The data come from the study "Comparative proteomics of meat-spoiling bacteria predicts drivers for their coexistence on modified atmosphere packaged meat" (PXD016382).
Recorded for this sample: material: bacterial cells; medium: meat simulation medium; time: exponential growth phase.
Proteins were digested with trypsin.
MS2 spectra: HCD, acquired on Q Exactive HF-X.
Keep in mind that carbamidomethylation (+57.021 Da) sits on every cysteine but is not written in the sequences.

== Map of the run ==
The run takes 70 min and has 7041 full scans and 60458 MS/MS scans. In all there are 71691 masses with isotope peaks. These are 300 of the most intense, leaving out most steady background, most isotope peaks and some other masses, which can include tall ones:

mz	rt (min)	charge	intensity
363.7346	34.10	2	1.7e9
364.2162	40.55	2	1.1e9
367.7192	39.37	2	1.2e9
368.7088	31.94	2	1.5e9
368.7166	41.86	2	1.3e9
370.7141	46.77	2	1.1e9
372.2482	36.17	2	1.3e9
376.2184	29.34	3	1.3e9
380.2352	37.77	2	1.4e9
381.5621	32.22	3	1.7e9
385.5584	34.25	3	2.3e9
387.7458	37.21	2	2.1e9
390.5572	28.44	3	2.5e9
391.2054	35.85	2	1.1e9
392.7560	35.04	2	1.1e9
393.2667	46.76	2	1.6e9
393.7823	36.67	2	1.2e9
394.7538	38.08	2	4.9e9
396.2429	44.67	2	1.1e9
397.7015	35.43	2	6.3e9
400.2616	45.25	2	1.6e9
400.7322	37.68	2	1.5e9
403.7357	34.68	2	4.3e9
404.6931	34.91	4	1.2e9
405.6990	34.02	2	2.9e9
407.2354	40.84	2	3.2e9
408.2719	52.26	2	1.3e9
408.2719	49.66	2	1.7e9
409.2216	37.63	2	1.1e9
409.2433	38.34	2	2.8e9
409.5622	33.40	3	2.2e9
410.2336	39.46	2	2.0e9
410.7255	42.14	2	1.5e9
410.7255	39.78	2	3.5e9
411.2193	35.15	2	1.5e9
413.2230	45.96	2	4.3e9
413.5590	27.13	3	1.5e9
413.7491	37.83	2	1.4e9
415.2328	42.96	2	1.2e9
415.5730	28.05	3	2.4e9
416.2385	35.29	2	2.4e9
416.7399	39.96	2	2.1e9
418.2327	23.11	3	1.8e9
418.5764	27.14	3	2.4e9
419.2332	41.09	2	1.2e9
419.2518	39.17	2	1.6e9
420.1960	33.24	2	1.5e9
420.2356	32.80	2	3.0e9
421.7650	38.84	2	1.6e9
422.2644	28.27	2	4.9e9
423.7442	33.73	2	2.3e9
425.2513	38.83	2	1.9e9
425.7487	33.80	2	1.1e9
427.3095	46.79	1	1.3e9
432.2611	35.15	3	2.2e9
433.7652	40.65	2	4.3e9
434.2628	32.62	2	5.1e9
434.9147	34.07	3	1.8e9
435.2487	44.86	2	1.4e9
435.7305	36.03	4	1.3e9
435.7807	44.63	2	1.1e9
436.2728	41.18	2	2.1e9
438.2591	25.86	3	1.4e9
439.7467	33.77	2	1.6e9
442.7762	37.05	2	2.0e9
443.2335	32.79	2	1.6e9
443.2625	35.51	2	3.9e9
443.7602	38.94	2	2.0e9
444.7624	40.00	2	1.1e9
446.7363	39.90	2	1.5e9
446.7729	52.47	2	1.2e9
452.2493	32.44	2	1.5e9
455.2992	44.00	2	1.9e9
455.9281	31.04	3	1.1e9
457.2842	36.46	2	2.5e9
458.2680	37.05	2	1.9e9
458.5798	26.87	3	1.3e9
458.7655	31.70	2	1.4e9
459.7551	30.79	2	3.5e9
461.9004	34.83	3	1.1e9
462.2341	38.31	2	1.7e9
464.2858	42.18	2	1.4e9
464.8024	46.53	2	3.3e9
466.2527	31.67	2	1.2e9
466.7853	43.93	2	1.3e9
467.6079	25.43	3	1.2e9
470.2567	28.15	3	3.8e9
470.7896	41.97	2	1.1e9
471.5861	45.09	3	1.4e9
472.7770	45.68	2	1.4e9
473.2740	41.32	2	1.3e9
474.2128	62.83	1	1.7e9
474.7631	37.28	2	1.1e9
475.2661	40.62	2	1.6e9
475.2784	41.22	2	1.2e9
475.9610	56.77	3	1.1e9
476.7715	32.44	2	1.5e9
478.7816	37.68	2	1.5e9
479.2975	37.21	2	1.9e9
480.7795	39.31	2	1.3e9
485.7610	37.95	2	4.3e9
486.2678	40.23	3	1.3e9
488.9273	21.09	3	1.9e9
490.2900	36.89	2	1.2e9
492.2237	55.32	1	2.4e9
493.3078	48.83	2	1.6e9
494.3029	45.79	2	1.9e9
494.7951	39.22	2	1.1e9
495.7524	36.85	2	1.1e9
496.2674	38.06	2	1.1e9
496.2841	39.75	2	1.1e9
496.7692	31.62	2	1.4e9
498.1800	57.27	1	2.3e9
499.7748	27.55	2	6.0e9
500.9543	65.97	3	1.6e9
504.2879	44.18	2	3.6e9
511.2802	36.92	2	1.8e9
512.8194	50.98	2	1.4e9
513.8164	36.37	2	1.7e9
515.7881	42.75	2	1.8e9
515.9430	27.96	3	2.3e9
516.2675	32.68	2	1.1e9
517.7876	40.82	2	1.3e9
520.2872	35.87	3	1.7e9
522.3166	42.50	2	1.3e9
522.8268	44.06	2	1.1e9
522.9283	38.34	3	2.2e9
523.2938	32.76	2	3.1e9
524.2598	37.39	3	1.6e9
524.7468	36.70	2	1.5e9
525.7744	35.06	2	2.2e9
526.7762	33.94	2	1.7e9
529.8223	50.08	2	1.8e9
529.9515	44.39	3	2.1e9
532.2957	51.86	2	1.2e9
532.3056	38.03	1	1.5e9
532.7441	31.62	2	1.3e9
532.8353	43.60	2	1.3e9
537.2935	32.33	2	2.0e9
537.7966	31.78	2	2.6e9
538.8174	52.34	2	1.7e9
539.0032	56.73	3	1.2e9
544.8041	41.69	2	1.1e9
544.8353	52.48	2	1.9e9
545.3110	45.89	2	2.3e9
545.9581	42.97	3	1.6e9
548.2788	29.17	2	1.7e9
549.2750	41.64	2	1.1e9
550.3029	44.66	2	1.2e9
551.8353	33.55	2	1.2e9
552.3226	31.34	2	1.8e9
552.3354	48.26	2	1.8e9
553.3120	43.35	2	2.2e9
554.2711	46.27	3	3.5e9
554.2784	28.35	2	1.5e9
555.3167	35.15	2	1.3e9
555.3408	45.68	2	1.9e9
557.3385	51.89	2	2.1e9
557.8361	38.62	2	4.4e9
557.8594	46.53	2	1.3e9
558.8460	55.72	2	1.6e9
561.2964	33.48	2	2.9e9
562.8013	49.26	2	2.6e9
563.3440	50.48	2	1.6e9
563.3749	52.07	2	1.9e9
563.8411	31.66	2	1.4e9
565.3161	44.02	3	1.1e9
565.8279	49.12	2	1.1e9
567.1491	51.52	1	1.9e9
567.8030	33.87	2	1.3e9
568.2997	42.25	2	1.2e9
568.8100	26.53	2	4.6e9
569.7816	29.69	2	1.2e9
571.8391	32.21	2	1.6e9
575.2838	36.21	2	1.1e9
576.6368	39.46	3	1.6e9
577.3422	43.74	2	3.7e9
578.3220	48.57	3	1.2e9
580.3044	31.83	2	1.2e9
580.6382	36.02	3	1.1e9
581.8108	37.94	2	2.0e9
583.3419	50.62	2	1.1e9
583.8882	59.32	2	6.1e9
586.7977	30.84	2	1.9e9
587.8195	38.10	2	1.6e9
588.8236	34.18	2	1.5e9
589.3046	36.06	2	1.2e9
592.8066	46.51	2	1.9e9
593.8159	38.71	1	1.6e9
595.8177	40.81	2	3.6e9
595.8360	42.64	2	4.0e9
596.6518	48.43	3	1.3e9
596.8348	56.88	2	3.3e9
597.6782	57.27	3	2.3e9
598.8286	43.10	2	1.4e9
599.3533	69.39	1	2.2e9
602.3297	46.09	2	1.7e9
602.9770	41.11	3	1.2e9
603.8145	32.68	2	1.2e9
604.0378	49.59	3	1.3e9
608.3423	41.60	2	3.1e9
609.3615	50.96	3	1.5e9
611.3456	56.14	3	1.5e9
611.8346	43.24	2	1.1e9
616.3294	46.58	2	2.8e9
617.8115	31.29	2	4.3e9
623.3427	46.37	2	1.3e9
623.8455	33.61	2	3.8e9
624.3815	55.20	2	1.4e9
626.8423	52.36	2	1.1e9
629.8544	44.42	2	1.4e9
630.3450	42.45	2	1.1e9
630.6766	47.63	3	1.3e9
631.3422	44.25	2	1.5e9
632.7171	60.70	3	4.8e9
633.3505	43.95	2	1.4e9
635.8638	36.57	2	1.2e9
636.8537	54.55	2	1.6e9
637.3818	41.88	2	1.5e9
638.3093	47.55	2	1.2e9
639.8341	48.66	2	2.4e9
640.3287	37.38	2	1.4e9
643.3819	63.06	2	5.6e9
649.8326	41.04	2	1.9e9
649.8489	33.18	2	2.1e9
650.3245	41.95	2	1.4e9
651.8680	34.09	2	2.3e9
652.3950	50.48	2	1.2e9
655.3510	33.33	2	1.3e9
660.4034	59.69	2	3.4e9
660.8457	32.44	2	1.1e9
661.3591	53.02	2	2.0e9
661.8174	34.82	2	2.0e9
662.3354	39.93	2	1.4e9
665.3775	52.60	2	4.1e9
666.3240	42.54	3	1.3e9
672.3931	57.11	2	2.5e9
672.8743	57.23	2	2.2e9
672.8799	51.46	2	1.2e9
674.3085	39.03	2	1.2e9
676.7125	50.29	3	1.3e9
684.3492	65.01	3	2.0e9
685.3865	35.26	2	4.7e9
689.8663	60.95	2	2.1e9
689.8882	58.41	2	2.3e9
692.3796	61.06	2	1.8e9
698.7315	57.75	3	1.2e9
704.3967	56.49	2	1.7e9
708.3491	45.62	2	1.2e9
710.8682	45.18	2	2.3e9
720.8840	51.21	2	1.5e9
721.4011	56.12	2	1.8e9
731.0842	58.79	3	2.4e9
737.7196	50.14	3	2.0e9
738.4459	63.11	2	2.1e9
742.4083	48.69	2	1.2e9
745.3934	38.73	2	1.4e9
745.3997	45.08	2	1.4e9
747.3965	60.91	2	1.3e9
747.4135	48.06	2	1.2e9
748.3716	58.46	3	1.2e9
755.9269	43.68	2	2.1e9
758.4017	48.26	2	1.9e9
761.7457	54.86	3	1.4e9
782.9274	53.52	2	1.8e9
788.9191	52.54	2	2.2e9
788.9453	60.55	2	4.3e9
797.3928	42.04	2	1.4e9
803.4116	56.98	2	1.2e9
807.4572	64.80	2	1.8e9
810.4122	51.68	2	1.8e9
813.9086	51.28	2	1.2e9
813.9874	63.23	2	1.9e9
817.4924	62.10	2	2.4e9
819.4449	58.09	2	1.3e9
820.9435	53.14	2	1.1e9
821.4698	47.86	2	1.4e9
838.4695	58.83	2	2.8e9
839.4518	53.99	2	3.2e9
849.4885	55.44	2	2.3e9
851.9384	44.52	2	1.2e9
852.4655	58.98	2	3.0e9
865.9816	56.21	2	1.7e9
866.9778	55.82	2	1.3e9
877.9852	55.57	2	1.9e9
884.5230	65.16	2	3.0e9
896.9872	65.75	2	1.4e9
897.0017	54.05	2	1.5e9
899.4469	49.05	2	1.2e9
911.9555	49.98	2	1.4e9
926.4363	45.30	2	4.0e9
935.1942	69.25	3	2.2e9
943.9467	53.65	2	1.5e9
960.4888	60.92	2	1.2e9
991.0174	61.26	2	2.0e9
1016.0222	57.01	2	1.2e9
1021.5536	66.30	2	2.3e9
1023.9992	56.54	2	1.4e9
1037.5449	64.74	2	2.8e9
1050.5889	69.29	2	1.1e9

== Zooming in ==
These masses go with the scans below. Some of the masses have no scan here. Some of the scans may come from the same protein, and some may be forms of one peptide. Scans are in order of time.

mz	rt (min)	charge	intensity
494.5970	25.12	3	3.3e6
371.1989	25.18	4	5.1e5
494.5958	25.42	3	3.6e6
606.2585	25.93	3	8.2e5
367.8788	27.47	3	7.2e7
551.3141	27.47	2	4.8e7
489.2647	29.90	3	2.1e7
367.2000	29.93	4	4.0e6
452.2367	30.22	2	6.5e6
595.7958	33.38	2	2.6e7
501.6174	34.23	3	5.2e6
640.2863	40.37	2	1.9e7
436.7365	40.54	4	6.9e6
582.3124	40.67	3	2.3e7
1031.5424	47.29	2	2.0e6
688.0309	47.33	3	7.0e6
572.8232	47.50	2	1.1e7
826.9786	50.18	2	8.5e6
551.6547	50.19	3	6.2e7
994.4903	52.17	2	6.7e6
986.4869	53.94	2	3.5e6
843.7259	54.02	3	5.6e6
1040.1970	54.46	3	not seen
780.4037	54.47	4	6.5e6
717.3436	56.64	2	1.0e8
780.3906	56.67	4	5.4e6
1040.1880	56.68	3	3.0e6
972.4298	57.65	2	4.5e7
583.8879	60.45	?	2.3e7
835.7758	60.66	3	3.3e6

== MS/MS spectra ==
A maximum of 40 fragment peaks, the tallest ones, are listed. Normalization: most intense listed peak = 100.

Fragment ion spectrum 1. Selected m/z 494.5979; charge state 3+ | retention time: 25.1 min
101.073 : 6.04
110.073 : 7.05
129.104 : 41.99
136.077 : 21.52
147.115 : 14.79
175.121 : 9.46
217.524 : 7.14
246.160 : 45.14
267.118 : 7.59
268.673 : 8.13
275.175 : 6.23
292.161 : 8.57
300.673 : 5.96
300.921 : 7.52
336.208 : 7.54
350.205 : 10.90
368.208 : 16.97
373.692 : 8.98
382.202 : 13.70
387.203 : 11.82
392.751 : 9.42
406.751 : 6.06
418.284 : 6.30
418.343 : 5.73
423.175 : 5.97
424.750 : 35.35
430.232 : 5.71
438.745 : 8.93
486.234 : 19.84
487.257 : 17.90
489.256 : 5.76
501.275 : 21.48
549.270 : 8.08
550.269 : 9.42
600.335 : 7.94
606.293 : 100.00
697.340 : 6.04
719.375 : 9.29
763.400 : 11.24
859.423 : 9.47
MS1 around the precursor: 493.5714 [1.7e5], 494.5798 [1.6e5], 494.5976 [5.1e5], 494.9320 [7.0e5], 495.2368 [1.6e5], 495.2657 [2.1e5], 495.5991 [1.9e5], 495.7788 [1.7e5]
Fragment ions: 175.121 y1, 246.160 y2, 549.270 y5, 606.293 y6, 719.375 y7, 600.335 b5, 300.673 b5^2, 763.400 b6, 382.202 b6^2, 438.745 b7^2, 292.161 b5-17^2, 373.692 b6-17^2, 430.232 b7-17^2, 136.077 immonium Y
Best candidate: KRPAM(+15.99)YIGSTDAR [firm]
Protein: DNA topoisomerase 4 subunit B (parE, A0A1D2L0P2)

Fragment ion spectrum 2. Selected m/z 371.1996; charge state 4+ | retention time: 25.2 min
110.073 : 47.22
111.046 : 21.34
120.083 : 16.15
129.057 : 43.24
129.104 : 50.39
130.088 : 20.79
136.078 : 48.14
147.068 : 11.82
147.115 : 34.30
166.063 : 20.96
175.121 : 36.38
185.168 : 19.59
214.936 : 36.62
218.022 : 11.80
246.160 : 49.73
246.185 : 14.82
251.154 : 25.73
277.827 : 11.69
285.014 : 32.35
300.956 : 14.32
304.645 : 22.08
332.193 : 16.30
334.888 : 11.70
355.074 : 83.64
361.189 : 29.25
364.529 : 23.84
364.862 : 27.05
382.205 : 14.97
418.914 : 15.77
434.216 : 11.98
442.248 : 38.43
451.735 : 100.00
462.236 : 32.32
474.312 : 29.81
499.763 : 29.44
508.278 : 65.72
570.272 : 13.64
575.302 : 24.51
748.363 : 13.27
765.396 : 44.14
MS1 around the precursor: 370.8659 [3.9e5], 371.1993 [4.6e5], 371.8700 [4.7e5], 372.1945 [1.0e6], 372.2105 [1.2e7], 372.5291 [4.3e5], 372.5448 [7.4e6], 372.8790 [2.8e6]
The same neutral mass as scan 1, at another charge and at about the same time. The peaks in common include that scan's b6^2, y1 and y2.
Fragment ions: 175.121 y1, 246.160 y2, 361.189 y3, 462.236 y4, 382.205 b6^2, 136.078 immonium Y
Best candidate: KRPAM(+15.99)YIGSTDAR [good]
Protein: DNA topoisomerase 4 subunit B (parE, A0A1D2L0P2)

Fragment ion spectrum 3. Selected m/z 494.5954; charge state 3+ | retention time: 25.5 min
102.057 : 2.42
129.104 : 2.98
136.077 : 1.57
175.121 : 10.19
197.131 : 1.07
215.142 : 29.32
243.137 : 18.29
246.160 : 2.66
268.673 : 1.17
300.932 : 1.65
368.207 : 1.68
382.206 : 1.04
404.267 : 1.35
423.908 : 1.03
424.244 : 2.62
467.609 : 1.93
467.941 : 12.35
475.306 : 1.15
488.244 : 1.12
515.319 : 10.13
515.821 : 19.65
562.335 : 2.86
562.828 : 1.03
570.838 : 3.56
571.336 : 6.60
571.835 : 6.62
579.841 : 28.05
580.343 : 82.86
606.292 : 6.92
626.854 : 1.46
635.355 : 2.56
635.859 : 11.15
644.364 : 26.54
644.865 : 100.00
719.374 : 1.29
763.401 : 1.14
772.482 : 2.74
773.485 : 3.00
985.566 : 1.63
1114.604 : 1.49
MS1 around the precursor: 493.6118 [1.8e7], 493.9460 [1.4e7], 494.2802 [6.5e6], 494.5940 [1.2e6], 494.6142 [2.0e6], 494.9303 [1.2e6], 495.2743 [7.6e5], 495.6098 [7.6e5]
Same neutral mass as scan 2, in a different charge state and at about the same time. The peaks in common include scan 2's b6^2, y1 and y2.
Fragment ions: 175.121 y1, 246.160 y2, 606.292 y6, 719.374 y7, 763.401 b6, 382.206 b6^2, 136.077 immonium Y
Best candidate: KRPAM(+15.99)YIGSTDAR [good]
Protein: DNA topoisomerase 4 subunit B (parE, A0A1D2L0P2)

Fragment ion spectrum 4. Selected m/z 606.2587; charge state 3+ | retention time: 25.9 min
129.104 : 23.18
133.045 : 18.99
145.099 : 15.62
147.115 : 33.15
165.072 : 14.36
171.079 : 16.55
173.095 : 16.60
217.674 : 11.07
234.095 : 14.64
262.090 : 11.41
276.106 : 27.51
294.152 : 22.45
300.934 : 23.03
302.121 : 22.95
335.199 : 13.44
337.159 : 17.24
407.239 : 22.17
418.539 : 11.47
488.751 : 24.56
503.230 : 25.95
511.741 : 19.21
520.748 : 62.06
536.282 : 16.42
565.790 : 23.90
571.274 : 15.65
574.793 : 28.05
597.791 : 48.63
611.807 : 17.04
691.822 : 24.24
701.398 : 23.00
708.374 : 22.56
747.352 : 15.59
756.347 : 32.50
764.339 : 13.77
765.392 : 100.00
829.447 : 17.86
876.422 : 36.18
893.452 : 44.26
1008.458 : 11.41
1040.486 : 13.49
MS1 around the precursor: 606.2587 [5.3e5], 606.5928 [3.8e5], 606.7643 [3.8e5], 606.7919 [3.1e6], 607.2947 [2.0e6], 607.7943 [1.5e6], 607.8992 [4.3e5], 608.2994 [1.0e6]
Fragment ions: nothing assigned
Best candidate: no peptide assigned

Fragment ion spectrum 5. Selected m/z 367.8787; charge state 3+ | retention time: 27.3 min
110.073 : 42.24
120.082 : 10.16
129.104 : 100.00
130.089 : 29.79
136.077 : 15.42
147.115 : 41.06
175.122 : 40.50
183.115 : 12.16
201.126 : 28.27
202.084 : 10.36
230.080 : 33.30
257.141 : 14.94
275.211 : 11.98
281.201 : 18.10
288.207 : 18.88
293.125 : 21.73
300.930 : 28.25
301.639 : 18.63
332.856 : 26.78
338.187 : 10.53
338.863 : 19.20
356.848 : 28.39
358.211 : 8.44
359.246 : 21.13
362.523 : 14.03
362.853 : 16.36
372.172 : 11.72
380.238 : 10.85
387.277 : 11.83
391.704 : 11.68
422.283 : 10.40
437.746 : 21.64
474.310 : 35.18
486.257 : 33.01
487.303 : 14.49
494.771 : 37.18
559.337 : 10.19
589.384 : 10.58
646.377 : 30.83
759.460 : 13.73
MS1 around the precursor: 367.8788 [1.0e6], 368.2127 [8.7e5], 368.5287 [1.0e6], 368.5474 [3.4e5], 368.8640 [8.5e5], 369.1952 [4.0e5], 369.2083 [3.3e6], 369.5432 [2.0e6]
Fragment ions: 147.115 y1, 275.211 y2, 422.283 y3, 559.337 y4, 646.377 y5, 759.460 y6, 380.238 y6^2, 437.746 y7^2, 494.771 y8^2, 129.104 y1-18, 130.089 y1-17, 486.257 y8-17^2, 338.187 int ISH, 372.172 int SHF, 110.073 immonium H, 120.082 immonium F
Best candidate: INDISHFKK [firm]
Protein: phosphoglycerate mutase (2,3-diphosphoglycerate-dependent) (CNY62_04110, A0A1D2LUP8)

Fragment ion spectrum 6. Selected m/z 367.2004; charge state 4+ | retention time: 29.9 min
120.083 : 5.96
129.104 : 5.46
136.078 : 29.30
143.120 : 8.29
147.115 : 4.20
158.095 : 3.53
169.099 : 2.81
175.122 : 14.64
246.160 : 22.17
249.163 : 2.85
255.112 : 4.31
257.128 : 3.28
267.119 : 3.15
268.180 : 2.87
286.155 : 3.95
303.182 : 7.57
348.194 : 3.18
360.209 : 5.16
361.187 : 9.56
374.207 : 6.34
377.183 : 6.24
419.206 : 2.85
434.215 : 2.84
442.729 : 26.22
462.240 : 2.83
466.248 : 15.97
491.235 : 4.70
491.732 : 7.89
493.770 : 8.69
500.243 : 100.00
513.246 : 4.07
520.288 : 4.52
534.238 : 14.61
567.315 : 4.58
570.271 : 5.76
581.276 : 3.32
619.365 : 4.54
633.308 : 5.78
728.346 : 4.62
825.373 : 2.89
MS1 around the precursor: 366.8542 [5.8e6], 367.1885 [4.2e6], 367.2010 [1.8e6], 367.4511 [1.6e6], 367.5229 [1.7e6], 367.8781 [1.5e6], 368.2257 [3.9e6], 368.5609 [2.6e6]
Relative to scan 3, the neutral mass is about 15.99 Da lighter. Recurring here: that scan's y1 and y2. Shifted by that mass, divided by the ion's charge: that scan's b6^2 to 374.207.
Fragment ions: 175.122 y1, 246.160 y2, 361.187 y3, 462.240 y4, 374.207 b6^2, 158.095 y1-17, 268.180 b2-17, 567.315 b5-17, 493.770 b9-18^2, 136.078 immonium Y
Best candidate: KRPAMYIGSTDAR [good]
Protein: DNA topoisomerase 4 subunit B (parE, A0A1D2L0P2)

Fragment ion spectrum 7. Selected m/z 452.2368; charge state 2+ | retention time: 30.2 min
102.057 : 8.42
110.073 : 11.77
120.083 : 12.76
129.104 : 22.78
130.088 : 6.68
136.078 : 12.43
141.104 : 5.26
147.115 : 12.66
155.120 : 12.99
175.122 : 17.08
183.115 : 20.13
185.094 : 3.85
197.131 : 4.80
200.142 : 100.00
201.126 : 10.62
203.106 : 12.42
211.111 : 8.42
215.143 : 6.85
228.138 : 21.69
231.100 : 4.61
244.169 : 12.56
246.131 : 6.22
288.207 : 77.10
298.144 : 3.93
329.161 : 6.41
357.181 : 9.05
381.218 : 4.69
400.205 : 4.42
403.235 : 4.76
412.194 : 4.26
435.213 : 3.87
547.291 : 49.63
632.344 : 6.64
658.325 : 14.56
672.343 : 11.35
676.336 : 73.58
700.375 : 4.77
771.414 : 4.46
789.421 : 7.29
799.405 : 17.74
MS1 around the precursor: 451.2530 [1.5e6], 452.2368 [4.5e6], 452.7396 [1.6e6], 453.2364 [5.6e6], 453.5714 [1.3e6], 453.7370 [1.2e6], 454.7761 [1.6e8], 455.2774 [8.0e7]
Fragment ions: 175.122 y1, 288.207 y2, 403.235 y3, 547.291 y5, 676.336 y6, 789.421 y7, 228.138 b2, 357.181 b3, 658.325 y6-18, 771.414 y7-18, 211.111 b2-17, 200.142 a2, 102.057 immonium E
Best candidate: NLEGSDIR [firm]
Protein: DNA topoisomerase 4 subunit B (parE, A0A1D2L0P2)

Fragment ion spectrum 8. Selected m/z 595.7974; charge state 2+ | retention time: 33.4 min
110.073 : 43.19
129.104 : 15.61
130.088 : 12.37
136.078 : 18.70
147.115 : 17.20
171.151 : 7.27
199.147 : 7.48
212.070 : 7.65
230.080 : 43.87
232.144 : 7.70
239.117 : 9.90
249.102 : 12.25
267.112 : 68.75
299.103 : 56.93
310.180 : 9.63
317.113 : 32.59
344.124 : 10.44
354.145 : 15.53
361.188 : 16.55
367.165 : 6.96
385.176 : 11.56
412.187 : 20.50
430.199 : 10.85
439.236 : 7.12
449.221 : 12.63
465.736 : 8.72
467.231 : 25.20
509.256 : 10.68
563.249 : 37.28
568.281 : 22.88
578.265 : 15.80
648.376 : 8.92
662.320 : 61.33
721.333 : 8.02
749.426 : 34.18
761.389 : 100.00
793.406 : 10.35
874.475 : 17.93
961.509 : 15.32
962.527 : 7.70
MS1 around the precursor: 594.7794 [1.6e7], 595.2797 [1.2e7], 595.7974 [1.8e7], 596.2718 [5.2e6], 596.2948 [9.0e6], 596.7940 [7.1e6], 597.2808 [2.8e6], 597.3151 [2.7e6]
Fragment ions: 232.144 y2, 361.188 y3, 563.249 y5, 662.320 y6, 761.389 y7, 874.475 y8, 961.509 y9, 230.080 b2, 317.113 b3, 430.199 b4, 212.070 b2-18, 299.103 b3-18, 412.187 b4-18, 171.151 int VV-28, 199.147 int VV
Best candidate: DNSIVVSDEGR [firm]
Protein: DNA topoisomerase 4 subunit B (parE, A0A1D2L0P2)

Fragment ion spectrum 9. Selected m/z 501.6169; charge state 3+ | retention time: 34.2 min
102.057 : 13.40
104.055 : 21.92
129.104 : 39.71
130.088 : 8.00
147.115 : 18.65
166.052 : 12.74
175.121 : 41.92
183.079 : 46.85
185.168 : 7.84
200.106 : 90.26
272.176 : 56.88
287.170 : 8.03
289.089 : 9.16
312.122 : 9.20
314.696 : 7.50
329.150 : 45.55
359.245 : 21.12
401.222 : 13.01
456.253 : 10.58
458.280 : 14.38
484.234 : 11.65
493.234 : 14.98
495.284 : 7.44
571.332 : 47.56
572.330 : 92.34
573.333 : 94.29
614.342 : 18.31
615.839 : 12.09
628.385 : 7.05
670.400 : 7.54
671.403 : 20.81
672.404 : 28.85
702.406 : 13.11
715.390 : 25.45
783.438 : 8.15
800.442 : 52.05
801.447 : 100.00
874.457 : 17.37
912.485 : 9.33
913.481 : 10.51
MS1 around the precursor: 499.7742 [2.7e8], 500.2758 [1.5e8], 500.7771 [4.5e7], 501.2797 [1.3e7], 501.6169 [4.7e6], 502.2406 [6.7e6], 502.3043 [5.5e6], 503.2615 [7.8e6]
Fragment ions: 175.121 y1, 272.176 y2, 401.222 y3, 628.385 y5, 314.696 y5^2, 800.442 y7, 458.280 b4, 702.406 b6, 874.457 b8, 615.839 b11^2, 495.284 precursor-18^3, 102.057 immonium E, 104.055 immonium M, 801.447 y7+i
Best candidate: RISTLMGDKVEPR with an M+1 precursor [firm]
Protein: DNA topoisomerase 4 subunit B (parE, A0A1D2L0P2)

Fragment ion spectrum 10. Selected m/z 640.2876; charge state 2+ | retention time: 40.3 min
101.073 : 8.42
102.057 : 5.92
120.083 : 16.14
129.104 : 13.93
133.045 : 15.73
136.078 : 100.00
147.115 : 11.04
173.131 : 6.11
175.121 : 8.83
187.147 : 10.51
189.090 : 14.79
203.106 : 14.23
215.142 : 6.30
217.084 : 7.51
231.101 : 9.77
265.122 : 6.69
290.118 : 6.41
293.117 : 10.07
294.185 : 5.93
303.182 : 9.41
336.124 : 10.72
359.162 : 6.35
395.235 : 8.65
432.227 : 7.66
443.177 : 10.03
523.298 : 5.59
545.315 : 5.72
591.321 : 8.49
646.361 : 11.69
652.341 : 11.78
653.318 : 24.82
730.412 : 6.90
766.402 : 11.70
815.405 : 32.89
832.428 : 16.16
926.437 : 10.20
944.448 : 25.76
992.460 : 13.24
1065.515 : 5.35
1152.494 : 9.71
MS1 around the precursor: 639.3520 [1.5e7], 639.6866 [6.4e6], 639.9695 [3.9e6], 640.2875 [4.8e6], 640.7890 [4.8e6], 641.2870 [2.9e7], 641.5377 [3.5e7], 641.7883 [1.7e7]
Fragment ions: 147.115 y1, 294.185 y2, 395.235 y3, 523.298 y4, 652.341 y5, 815.405 y6, 944.448 y7, 336.124 b3, 129.104 y1-18, 926.437 y7-18, 265.122 int YE-28, 293.117 int YE, 359.162 int EQT, 101.073 immonium Q, 102.057 immonium E, 120.083 immonium F, 136.078 immonium Y
Best candidate: DGYEYEQTFK [firm]
Protein: DNA topoisomerase 4 subunit B (parE, A0A1D2L0P2)
Apparently also in the isolation window: HGM(+15.99)TPIICCGETLEQR (3+, m/z 639.97): 175.121 y1, 303.182 y2, 432.227 y3, 443.177 b4, 545.315 y4, 646.361 y5, 653.318 b6, 766.402 b7, 832.428 y7, 992.460 y8, 1152.494 y9

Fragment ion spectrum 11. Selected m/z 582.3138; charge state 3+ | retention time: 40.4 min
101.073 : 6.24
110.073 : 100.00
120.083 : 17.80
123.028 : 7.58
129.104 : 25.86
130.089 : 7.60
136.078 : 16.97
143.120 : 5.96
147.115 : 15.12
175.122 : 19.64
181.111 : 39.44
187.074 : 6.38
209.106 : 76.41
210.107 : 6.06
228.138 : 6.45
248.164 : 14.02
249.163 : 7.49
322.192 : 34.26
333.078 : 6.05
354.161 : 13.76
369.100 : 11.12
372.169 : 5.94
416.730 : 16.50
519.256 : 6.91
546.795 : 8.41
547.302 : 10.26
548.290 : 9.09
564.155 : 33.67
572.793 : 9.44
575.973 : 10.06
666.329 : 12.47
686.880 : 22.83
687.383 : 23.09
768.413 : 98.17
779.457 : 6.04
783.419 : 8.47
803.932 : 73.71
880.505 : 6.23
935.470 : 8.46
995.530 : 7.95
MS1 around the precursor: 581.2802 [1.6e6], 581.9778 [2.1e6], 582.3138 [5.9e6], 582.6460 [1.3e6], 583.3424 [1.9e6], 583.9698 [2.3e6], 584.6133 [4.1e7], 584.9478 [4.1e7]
Fragment ions: 175.122 y1, 322.192 y2, 548.290 y4, 416.730 y6^2, 686.880 y11^2, 768.413 y12^2, 803.932 y13^2, 209.106 b2, 372.169 b3, 783.419 b7, 354.161 b3-18, 181.111 a2, 575.973 precursor-18^3, 101.073 immonium Q, 110.073 immonium H, 120.083 immonium F, 136.078 immonium Y, 210.107 b2+i, 687.383 y11^2+i
Best candidate: HAYGLQLEQRPEFR with an M+1 precursor [firm]
Protein: phosphoglycerate mutase (2,3-diphosphoglycerate-dependent) (CNY62_04110, A0A1D2LUP8)

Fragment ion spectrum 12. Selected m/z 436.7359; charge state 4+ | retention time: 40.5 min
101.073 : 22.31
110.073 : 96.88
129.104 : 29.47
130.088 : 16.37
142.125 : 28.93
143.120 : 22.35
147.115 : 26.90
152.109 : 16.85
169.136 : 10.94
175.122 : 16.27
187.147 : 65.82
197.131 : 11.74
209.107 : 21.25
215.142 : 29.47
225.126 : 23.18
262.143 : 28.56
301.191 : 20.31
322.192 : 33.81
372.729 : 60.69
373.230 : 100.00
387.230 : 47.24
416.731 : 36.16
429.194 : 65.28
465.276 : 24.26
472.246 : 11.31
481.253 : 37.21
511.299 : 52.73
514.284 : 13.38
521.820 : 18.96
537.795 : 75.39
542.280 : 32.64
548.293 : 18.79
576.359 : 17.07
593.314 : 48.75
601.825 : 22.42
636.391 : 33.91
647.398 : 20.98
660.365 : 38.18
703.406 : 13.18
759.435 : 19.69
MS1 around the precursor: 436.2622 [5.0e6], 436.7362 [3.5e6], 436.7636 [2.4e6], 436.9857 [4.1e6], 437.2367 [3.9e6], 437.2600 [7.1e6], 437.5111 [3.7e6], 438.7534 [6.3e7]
Fragment ions: 175.122 y1, 322.192 y2, 548.293 y4, 416.731 y6^2, 481.253 y7^2, 537.795 y8^2, 601.825 y9^2, 209.107 b2, 429.194 b4, 542.280 b5, 472.246 y7-18^2, 593.314 y9-17^2, 514.284 a5, 101.073 immonium Q, 110.073 immonium H
Best candidate: HAYGLQLEQRPEFR [firm]
Protein: phosphoglycerate mutase (2,3-diphosphoglycerate-dependent) (CNY62_04110, A0A1D2LUP8)

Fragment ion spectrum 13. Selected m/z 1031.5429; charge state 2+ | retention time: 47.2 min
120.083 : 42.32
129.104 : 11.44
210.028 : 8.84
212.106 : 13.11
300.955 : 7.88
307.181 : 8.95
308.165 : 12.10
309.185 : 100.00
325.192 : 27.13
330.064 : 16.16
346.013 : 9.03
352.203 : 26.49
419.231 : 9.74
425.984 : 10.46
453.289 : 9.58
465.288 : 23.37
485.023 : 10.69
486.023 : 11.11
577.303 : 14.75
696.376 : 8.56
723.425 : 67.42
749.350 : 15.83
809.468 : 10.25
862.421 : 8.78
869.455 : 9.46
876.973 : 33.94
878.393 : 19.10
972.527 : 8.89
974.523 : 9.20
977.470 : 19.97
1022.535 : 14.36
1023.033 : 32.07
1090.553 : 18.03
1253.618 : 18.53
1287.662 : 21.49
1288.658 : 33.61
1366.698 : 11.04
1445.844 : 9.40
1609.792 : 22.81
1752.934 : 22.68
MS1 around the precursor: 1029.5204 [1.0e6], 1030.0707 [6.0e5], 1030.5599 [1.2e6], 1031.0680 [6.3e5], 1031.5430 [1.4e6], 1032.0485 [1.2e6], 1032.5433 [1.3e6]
Fragment ions: 419.231 y5, 577.303 y7, 749.350 y9, 878.393 y10, 977.470 y11, 1090.553 y12, 1253.618 y13, 1366.698 y14, 1609.792 y16, 869.455 y17^2, 974.523 y19^2, 212.106 b2, 325.192 b3, 453.289 b4, 696.376 b6, 809.468 b7, 972.527 b8, 129.104 y1-18, 307.181 b3-18, 308.165 b3-17, 1022.535 precursor-18^2, 1023.033 precursor-17^2
Best candidate: NPLKNELYLVEGDSAGGSAK [firm]
Protein: DNA topoisomerase 4 subunit B (parE, A0A1D2L0P2)

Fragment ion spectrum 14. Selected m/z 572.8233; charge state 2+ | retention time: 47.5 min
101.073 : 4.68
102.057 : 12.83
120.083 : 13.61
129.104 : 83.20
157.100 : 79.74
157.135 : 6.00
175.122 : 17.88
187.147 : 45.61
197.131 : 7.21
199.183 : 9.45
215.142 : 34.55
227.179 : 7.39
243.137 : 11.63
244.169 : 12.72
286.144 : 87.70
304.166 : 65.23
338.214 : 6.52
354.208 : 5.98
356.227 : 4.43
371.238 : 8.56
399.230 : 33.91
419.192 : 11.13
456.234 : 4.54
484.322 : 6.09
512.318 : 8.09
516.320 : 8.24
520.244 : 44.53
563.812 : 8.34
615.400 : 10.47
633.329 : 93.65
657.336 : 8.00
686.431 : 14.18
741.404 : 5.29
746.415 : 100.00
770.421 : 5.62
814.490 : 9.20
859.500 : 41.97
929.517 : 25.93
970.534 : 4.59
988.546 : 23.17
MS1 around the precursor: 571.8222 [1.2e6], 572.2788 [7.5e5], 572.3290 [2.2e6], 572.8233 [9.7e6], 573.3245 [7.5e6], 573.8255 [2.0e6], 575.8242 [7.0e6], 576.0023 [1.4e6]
Fragment ions: 175.122 y1, 304.166 y2, 419.192 y3, 520.244 y4, 633.329 y5, 746.415 y6, 859.500 y7, 988.546 y8, 157.100 b2, 286.144 b3, 399.230 b4, 512.318 b5, 970.534 y8-18, 129.104 a2, 484.322 a5, 563.812 precursor-18^2, 199.183 int II-28, 227.179 int II, 243.137 int EI, 102.057 immonium E
Best candidate: GVEIILTDER [firm]
Protein: DNA topoisomerase 4 subunit B (parE, A0A1D2L0P2)
Apparently also in the isolation window: TLDQAVEVLR (2+, m/z 572.33): 215.142 b2, 516.320 y4, 686.431 y6, 814.490 y7, 929.517 y8

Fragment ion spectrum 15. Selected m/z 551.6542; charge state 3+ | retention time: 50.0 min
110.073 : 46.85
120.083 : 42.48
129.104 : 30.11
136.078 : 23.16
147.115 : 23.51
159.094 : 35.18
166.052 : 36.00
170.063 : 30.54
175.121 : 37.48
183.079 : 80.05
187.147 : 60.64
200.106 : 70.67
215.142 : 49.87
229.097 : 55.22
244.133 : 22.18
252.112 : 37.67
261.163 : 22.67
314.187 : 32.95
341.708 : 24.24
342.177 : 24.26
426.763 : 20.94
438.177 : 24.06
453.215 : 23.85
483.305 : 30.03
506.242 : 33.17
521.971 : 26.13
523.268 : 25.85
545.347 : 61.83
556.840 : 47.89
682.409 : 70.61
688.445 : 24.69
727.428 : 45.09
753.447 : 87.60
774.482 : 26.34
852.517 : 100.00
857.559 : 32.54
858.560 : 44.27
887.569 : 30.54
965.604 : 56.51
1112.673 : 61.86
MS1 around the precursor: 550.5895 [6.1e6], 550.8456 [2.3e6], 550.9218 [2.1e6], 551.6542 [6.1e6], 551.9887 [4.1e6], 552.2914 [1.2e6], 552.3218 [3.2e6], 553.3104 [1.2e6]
Fragment ions: 175.121 y1, 545.347 y5, 682.409 y6, 341.708 y6^2, 753.447 y7, 852.517 y8, 426.763 y8^2, 965.604 y9, 483.305 y9^2, 1112.673 y10, 556.840 y10^2, 727.428 y14^2, 200.106 b2, 183.079 b2-17, 523.268 b6-18, 187.147 int TI-28, 215.142 int TI, 229.097 int GGN, 261.163 int IF, 110.073 immonium H, 120.083 immonium F
Best candidate: AQGGNIFIVAHGVTIR [firm]
Protein: phosphoglycerate mutase (2,3-diphosphoglycerate-dependent) (CNY62_04110, A0A1D2LUP8)

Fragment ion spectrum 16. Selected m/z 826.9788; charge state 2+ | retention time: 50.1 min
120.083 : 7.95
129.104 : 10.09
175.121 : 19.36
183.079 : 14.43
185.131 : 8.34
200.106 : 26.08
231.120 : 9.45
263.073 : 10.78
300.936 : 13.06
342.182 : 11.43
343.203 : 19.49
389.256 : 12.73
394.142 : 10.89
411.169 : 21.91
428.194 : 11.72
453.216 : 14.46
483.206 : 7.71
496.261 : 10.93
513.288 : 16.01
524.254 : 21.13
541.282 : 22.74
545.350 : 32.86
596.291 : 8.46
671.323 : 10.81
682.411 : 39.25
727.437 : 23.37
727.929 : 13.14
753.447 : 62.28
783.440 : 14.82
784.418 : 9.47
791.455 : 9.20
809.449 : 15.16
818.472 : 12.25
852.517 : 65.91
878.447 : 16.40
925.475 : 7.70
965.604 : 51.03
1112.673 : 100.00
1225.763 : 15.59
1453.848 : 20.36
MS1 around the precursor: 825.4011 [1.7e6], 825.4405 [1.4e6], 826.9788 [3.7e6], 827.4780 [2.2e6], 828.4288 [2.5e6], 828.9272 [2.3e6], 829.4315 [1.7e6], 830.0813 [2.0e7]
The same neutral mass as scan 15, at another charge and at about the same time. The peaks in common include that scan's b2, y1, y5, y6, y7, y8, y9 and y10.
Fragment ions: 175.121 y1, 389.256 y3, 545.350 y5, 682.411 y6, 753.447 y7, 852.517 y8, 965.604 y9, 1112.673 y10, 1225.763 y11, 1453.848 y14, 791.455 y15^2, 200.106 b2, 428.194 b5, 541.282 b6, 183.079 b2-17, 411.169 b5-17, 524.254 b6-17, 671.323 b7-17, 784.418 b8-17, 513.288 a6, 818.472 precursor-17^2, 342.182 int GGNI, 120.083 immonium F
Best candidate: AQGGNIFIVAHGVTIR [firm]
Protein: phosphoglycerate mutase (2,3-diphosphoglycerate-dependent) (CNY62_04110, A0A1D2LUP8)

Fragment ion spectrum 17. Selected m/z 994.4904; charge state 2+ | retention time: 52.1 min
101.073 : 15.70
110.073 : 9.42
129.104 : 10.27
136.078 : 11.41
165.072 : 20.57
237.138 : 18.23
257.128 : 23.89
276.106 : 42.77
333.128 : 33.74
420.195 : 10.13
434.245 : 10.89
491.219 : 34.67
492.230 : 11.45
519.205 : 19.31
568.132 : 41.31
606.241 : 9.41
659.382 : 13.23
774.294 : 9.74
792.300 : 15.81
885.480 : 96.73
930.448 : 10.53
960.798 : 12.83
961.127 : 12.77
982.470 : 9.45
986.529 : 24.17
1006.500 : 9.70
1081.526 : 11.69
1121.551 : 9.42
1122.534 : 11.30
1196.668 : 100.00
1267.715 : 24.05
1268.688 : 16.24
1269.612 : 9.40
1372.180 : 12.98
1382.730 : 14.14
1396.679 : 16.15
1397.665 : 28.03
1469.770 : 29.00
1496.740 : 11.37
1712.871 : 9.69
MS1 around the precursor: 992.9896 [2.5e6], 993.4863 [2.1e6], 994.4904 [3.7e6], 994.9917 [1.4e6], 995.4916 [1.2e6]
Fragment ions: 659.382 y6, 885.480 y8, 986.529 y9, 1196.668 y11, 1267.715 y12, 1382.730 y13, 1469.770 y14, 1712.871 y16, 276.106 b2, 333.128 b3, 519.205 b4, 606.241 b5, 129.104 y1-18, 774.294 b7-18, 101.073 immonium Q
Best candidate: M(+15.99)QGWSDAPLTPEGLENVK [good]
Protein: phosphoglycerate mutase (2,3-diphosphoglycerate-dependent) (CNY62_04110, A0A1D2LUP8)

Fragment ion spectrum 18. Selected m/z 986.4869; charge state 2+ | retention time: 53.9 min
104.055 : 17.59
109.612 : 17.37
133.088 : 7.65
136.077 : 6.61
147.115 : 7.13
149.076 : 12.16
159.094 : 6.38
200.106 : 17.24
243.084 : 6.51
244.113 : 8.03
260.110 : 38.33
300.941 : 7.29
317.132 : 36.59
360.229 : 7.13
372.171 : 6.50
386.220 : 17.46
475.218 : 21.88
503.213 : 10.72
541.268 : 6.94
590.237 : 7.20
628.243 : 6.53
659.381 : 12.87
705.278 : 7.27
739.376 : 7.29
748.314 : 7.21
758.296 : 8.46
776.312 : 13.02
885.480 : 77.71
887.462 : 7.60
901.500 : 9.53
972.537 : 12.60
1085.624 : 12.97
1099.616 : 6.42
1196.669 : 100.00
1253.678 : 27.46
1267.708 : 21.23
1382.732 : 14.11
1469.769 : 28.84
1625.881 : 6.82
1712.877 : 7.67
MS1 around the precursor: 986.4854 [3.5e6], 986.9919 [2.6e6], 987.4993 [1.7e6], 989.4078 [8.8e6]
Relative to scan 17, the neutral mass is about 16.01 Da lighter. The peaks in common include scan 17's y6, y8, y11, y12, y13, y14 and y16.
Fragment ions: 147.115 y1, 360.229 y3, 659.381 y6, 885.480 y8, 1099.616 y10, 1196.669 y11, 1267.708 y12, 1382.732 y13, 1469.769 y14, 1712.877 y16, 260.110 b2, 317.132 b3, 503.213 b4, 705.278 b6, 776.312 b7, 243.084 b2-17, 475.218 a4, 748.314 a7, 244.113 int GW, 372.171 int QGW, 104.055 immonium M, 159.094 immonium W
Best candidate: MQGWSDAPLTPEGLENVK [good]
Protein: phosphoglycerate mutase (2,3-diphosphoglycerate-dependent) (CNY62_04110, A0A1D2LUP8)

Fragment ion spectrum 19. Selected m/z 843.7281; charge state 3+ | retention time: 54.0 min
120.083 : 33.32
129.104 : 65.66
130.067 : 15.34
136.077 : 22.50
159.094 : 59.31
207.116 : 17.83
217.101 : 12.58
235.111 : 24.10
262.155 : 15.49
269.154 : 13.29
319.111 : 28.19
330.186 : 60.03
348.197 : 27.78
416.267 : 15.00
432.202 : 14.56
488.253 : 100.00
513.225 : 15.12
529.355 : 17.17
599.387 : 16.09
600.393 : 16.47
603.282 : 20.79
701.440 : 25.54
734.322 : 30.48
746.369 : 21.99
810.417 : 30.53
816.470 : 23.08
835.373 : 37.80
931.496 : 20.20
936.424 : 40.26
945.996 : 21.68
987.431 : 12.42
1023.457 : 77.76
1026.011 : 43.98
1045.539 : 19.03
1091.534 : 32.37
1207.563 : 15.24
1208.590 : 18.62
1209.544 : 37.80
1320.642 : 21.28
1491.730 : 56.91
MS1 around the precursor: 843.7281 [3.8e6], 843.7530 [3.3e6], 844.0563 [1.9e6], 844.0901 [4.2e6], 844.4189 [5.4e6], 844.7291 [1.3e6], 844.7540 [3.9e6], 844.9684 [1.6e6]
Fragment ions: 262.155 y2, 488.253 y4, 603.282 y5, 734.322 y6, 835.373 y7, 936.424 y8, 1023.457 y9, 1209.544 y10, 1207.563 b11, 1320.642 b12, 136.077 immonium Y, 159.094 immonium W
Best candidate: YKGLGEMNADQLWSTTMDPESR [good]
Protein: DNA topoisomerase 4 subunit B (parE, A0A1D2L0P2)
Apparently also in the isolation window: FSLMCSAIKPADYNDDTALLQR (3+, m/z 843.76): 235.111 b2, 348.197 b3, 416.267 y3, 529.355 y4, 600.393 y5, 701.440 y6, 816.470 y7, 931.496 y8, 1045.539 y9, 1491.730 y13

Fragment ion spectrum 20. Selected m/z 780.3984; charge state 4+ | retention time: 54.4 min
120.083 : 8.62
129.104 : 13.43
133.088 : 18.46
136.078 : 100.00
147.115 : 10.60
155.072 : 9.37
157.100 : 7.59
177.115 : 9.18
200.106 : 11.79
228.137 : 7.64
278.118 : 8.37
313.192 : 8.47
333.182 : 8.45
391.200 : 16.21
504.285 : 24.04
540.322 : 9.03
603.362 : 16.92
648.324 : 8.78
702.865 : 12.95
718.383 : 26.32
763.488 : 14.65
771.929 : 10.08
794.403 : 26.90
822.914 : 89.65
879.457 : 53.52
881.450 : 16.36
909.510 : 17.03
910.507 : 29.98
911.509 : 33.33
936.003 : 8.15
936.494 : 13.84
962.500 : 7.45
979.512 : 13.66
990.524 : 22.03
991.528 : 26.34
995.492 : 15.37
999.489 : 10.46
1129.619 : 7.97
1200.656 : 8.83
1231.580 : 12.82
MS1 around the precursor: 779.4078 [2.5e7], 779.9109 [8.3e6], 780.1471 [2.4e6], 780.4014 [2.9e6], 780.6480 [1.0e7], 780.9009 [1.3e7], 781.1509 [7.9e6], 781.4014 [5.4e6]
Fragment ions: 391.200 y3, 504.285 y4, 718.383 y6, 881.450 y7, 995.492 y8, 879.457 b16^2, 979.512 b9-17, 120.083 immonium F, 136.078 immonium Y
Best candidate: NGTTLHFKPDPTIFSTTTYNYDVLSER with an M+1 precursor [tentative]
Protein: DNA topoisomerase 4 subunit B (parE, A0A1D2L0P2), if the peptide is right

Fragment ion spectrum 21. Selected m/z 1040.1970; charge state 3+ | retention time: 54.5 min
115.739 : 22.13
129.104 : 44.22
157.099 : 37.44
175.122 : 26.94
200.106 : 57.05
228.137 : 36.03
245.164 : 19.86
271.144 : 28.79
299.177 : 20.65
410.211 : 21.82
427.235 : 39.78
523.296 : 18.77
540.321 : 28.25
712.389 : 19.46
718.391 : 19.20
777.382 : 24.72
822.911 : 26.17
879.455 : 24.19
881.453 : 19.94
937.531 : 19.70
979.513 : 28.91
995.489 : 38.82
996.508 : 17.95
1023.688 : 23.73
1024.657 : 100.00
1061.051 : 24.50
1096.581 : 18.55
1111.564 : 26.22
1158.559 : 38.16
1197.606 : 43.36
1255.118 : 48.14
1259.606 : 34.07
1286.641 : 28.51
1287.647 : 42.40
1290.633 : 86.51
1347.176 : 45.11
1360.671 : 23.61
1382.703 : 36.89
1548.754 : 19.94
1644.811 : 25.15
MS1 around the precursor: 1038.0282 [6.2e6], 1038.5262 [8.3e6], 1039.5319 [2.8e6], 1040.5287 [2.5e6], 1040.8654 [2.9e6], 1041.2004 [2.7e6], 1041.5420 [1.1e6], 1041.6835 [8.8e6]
Fragment ions: 175.122 y1, 718.391 y6, 881.453 y7, 995.489 y8, 1158.559 y9, 1259.606 y10, 1360.671 y11, 1548.754 y13, 1111.564 b10, 879.455 b16^2, 979.513 b9-17
Best candidate: NGTTLHFKPDPTIFSTTTYNYDVLSER with an M+1 precursor [good]
Protein: DNA topoisomerase 4 subunit B (parE, A0A1D2L0P2)

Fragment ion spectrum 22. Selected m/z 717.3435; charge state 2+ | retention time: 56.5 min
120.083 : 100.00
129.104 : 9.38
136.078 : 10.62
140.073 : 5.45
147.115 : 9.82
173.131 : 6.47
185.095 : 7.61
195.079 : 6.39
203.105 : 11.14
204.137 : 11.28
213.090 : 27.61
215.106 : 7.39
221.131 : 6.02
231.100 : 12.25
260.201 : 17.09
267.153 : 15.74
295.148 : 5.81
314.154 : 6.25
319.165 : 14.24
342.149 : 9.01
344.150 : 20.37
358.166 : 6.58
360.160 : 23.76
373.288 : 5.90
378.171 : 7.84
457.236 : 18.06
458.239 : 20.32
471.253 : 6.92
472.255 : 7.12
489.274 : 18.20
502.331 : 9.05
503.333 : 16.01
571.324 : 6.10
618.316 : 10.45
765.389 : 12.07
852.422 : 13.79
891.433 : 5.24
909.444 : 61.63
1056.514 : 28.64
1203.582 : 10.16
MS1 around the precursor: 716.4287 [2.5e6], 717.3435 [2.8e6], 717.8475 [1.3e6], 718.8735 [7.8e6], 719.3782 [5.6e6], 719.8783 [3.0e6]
Fragment ions: 147.115 y1, 204.137 y2, 319.165 y3, 489.274 y5, 618.316 y6, 765.389 y7, 852.422 y8, 909.444 y9, 1056.514 y10, 1203.582 y11, 231.100 b2, 378.171 b3, 129.104 y1-18, 891.433 y9-18, 213.090 b2-18, 360.160 b3-18, 203.105 a2, 267.153 int FF-28, 295.148 int FF, 120.083 immonium F
Best candidate: ETFFGSFEGLDGK [firm]
Protein: phosphoglycerate mutase (2,3-diphosphoglycerate-dependent) (CNY62_04110, A0A1D2LUP8)

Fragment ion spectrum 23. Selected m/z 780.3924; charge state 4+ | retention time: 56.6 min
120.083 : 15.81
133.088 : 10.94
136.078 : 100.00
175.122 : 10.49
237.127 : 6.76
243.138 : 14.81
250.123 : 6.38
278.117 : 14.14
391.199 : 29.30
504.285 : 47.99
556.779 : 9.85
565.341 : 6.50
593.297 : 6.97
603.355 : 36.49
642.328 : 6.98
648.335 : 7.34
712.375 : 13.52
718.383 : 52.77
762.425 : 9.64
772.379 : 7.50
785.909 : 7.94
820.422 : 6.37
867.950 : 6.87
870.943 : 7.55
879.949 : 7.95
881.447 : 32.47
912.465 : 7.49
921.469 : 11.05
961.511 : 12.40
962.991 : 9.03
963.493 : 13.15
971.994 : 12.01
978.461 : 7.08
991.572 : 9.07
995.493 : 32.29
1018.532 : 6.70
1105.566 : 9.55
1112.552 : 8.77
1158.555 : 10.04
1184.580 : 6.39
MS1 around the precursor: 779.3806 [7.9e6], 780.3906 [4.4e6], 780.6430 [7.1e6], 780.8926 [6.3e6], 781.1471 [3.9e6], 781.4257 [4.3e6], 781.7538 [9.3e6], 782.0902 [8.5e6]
Fragment ions: 175.122 y1, 391.199 y3, 504.285 y4, 603.355 y5, 718.383 y6, 881.447 y7, 995.493 y8, 1158.555 y9, 772.379 b7, 1112.552 b10, 556.779 b10^2, 712.375 b13^2, 785.909 b14^2, 879.949 b16^2, 978.461 y8-17, 820.422 b15-18^2, 870.943 b16-18^2, 921.469 b17-18^2, 971.994 b18-18^2, 250.123 int YN-28, 278.117 int YN, 120.083 immonium F, 136.078 immonium Y
Best candidate: N(+0.98)GTTLHFKPDPTIFSTTTYNYDVLSER [fair]
Protein: DNA topoisomerase 4 subunit B (parE, A0A1D2L0P2), if the peptide is right

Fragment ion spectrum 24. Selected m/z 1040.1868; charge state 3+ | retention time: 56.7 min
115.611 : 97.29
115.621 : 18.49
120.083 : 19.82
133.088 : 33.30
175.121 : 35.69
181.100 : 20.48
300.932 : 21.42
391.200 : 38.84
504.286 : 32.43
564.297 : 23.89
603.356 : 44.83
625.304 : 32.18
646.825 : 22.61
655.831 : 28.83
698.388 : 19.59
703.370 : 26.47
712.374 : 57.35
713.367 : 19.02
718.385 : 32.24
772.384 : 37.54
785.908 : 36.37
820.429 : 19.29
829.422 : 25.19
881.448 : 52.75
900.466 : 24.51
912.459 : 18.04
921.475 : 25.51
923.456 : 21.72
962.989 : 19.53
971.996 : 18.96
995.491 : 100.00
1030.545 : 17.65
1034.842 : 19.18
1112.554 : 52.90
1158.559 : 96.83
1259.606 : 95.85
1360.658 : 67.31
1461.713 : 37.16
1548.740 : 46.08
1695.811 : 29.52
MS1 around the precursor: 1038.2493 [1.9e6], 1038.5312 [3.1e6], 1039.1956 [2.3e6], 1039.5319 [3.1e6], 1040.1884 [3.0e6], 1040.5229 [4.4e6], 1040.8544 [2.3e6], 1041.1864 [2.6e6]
Fragment ions: 175.121 y1, 391.200 y3, 504.286 y4, 603.356 y5, 718.385 y6, 881.448 y7, 995.491 y8, 1158.559 y9, 1259.606 y10, 1360.658 y11, 1461.713 y12, 1548.740 y13, 1695.811 y14, 625.304 b6, 900.466 b8, 1112.554 b10, 655.831 b12^2, 712.374 b13^2, 785.908 b14^2, 829.422 b15^2, 646.825 b12-18^2, 703.370 b13-18^2, 820.429 b15-18^2, 921.475 b17-18^2, 971.996 b18-18^2, 120.083 immonium F
Best candidate: N(+0.98)GTTLHFKPDPTIFSTTTYNYDVLSER [fair]
Protein: DNA topoisomerase 4 subunit B (parE, A0A1D2L0P2), if the peptide is right

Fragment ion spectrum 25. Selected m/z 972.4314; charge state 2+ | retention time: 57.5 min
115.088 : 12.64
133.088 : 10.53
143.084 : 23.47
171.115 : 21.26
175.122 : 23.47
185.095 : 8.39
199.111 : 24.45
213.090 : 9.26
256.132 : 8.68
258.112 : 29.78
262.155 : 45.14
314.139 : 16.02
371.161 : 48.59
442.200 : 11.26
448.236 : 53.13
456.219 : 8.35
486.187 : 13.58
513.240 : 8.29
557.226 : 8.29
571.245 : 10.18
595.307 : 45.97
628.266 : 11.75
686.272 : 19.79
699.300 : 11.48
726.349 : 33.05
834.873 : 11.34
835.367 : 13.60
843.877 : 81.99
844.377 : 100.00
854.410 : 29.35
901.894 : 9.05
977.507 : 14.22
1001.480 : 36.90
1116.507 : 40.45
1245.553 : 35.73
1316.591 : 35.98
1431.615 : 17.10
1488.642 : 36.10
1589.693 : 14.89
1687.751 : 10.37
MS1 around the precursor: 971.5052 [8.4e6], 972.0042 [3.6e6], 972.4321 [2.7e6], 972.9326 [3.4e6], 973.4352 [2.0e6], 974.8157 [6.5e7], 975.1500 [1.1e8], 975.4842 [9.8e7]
Fragment ions: 175.122 y1, 262.155 y2, 448.236 y3, 595.307 y4, 726.349 y5, 854.410 y6, 1001.480 y7, 1116.507 y8, 1245.553 y9, 1316.591 y10, 1431.615 y11, 1488.642 y12, 1589.693 y13, 843.877 y14^2, 143.084 b2, 258.112 b3, 456.219 b5, 513.240 b6, 628.266 b7, 699.300 b8, 834.873 y14-18^2, 835.367 y14-17^2, 115.088 a2, 171.115 int PT-28, 185.095 int DP-28, 199.111 int PT, 213.090 int DP, 256.132 int PTG, 314.139 int DPT, 371.161 int DPTG, 442.200 int PTGDA, 571.245 int PTGDAE, 844.377 y14^2+i
Best candidate: AADPTGDAEDFQMFWSR [firm]
Protein: phosphoglycerate mutase (2,3-diphosphoglycerate-dependent) (CNY62_04110, A0A1D2LUP8)

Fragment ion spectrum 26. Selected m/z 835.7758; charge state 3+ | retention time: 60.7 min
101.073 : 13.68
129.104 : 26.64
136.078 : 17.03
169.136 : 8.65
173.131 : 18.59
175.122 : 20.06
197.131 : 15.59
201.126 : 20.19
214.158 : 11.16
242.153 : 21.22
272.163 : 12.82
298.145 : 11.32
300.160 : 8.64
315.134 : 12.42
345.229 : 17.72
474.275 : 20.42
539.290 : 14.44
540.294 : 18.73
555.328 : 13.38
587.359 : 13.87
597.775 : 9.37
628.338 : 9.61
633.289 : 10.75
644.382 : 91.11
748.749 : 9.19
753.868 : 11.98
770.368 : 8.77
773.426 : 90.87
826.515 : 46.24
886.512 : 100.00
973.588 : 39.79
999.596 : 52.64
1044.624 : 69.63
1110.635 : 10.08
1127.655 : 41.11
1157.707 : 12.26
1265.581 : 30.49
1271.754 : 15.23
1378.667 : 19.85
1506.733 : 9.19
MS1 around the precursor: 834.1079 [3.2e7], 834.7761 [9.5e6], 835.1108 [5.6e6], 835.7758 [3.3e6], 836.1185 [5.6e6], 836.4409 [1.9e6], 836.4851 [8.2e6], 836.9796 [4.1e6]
Fragment ions: 175.122 y1, 345.229 y3, 474.275 y4, 587.359 y5, 644.382 y6, 773.426 y7, 886.512 y8, 999.596 y9, 1127.655 y10, 597.775 b10^2, 1265.581 b11, 633.289 b11^2, 1378.667 b12, 1506.733 b13, 753.868 b13^2, 1110.635 y10-17, 555.328 y10-18^2, 214.158 int IQ-28, 242.153 int IQ, 300.160 int DAI, 101.073 immonium Q, 136.078 immonium Y
Best candidate: VKQTTEYNDDAIQILEGLEAVR [firm]
Protein: DNA topoisomerase 4 subunit B (parE, A0A1D2L0P2)
Apparently also in the isolation window: TVAENIAFPLEIAGVK (2+, m/z 836.49): 201.126 b2, 272.163 b3, 628.338 b6, 826.515 y8, 973.588 y9, 1044.624 y10, 1157.707 y11, 1271.754 y12

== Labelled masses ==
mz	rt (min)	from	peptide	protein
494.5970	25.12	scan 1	KRPAM(+15.99)YIGSTDAR	parE
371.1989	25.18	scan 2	KRPAM(+15.99)YIGSTDAR	parE
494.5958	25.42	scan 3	KRPAM(+15.99)YIGSTDAR	parE
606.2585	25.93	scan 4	not assigned	-
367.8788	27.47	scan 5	INDISHFKK	phosphoglycerate mutase (2,3-diphosphoglycerate-dependent) (A0A1D2LUP8)
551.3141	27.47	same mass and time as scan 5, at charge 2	INDISHFKK	phosphoglycerate mutase (2,3-diphosphoglycerate-dependent) (A0A1D2LUP8)
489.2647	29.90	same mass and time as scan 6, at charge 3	KRPAMYIGSTDAR	parE
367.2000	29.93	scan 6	KRPAMYIGSTDAR	parE
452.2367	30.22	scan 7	NLEGSDIR	parE
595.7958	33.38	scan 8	DNSIVVSDEGR	parE
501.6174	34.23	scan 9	RISTLMGDKVEPR with an M+1 precursor	parE
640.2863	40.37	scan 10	DGYEYEQTFK	parE
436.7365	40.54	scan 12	HAYGLQLEQRPEFR	phosphoglycerate mutase (2,3-diphosphoglycerate-dependent) (A0A1D2LUP8)
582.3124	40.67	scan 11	HAYGLQLEQRPEFR with an M+1 precursor	phosphoglycerate mutase (2,3-diphosphoglycerate-dependent) (A0A1D2LUP8)
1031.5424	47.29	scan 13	NPLKNELYLVEGDSAGGSAK	parE
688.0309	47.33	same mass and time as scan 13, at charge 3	NPLKNELYLVEGDSAGGSAK	parE
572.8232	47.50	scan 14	GVEIILTDER	parE
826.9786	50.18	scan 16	AQGGNIFIVAHGVTIR	phosphoglycerate mutase (2,3-diphosphoglycerate-dependent) (A0A1D2LUP8)
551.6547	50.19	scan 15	AQGGNIFIVAHGVTIR	phosphoglycerate mutase (2,3-diphosphoglycerate-dependent) (A0A1D2LUP8)
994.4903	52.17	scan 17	M(+15.99)QGWSDAPLTPEGLENVK	phosphoglycerate mutase (2,3-diphosphoglycerate-dependent) (A0A1D2LUP8)
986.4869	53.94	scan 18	MQGWSDAPLTPEGLENVK	phosphoglycerate mutase (2,3-diphosphoglycerate-dependent) (A0A1D2LUP8)
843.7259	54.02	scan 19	YKGLGEMNADQLWSTTMDPESR	parE
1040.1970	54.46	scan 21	NGTTLHFKPDPTIFSTTTYNYDVLSER with an M+1 precursor	parE
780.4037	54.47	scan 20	NGTTLHFKPDPTIFSTTTYNYDVLSER with an M+1 precursor (uncertain)	parE, if the peptide is right
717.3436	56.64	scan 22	ETFFGSFEGLDGK	phosphoglycerate mutase (2,3-diphosphoglycerate-dependent) (A0A1D2LUP8)
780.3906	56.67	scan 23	N(+0.98)GTTLHFKPDPTIFSTTTYNYDVLSER (uncertain)	parE, if the peptide is right
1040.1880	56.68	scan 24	N(+0.98)GTTLHFKPDPTIFSTTTYNYDVLSER (uncertain)	parE, if the peptide is right
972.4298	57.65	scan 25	AADPTGDAEDFQMFWSR	phosphoglycerate mutase (2,3-diphosphoglycerate-dependent) (A0A1D2LUP8)
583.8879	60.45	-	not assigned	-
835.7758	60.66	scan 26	VKQTTEYNDDAIQILEGLEAVR	parE

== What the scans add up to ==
- Scans 1, 2, 3, 6, 7, 8, 9, 10, 13, 14, 19, 21 and 26: 10 peptides of DNA topoisomerase 4 subunit B (parE, A0A1D2L0P2). These scans cover residues 2-36, 68-78, 138-147, 165-191, 201-210, 310-317, 419-438, 576-597 and 613-625 of its 659 residues. Scans 20, 23 and 24 may belong here too.
- Scans 5, 11, 12, 15, 16, 17, 18, 22 and 25: 6 peptides of phosphoglycerate mutase (2,3-diphosphoglycerate-dependent) (CNY62_04110, A0A1D2LUP8). These scans cover residues 23-40, 75-101, 134-150, 164-179 and 215-223 of its 223 residues.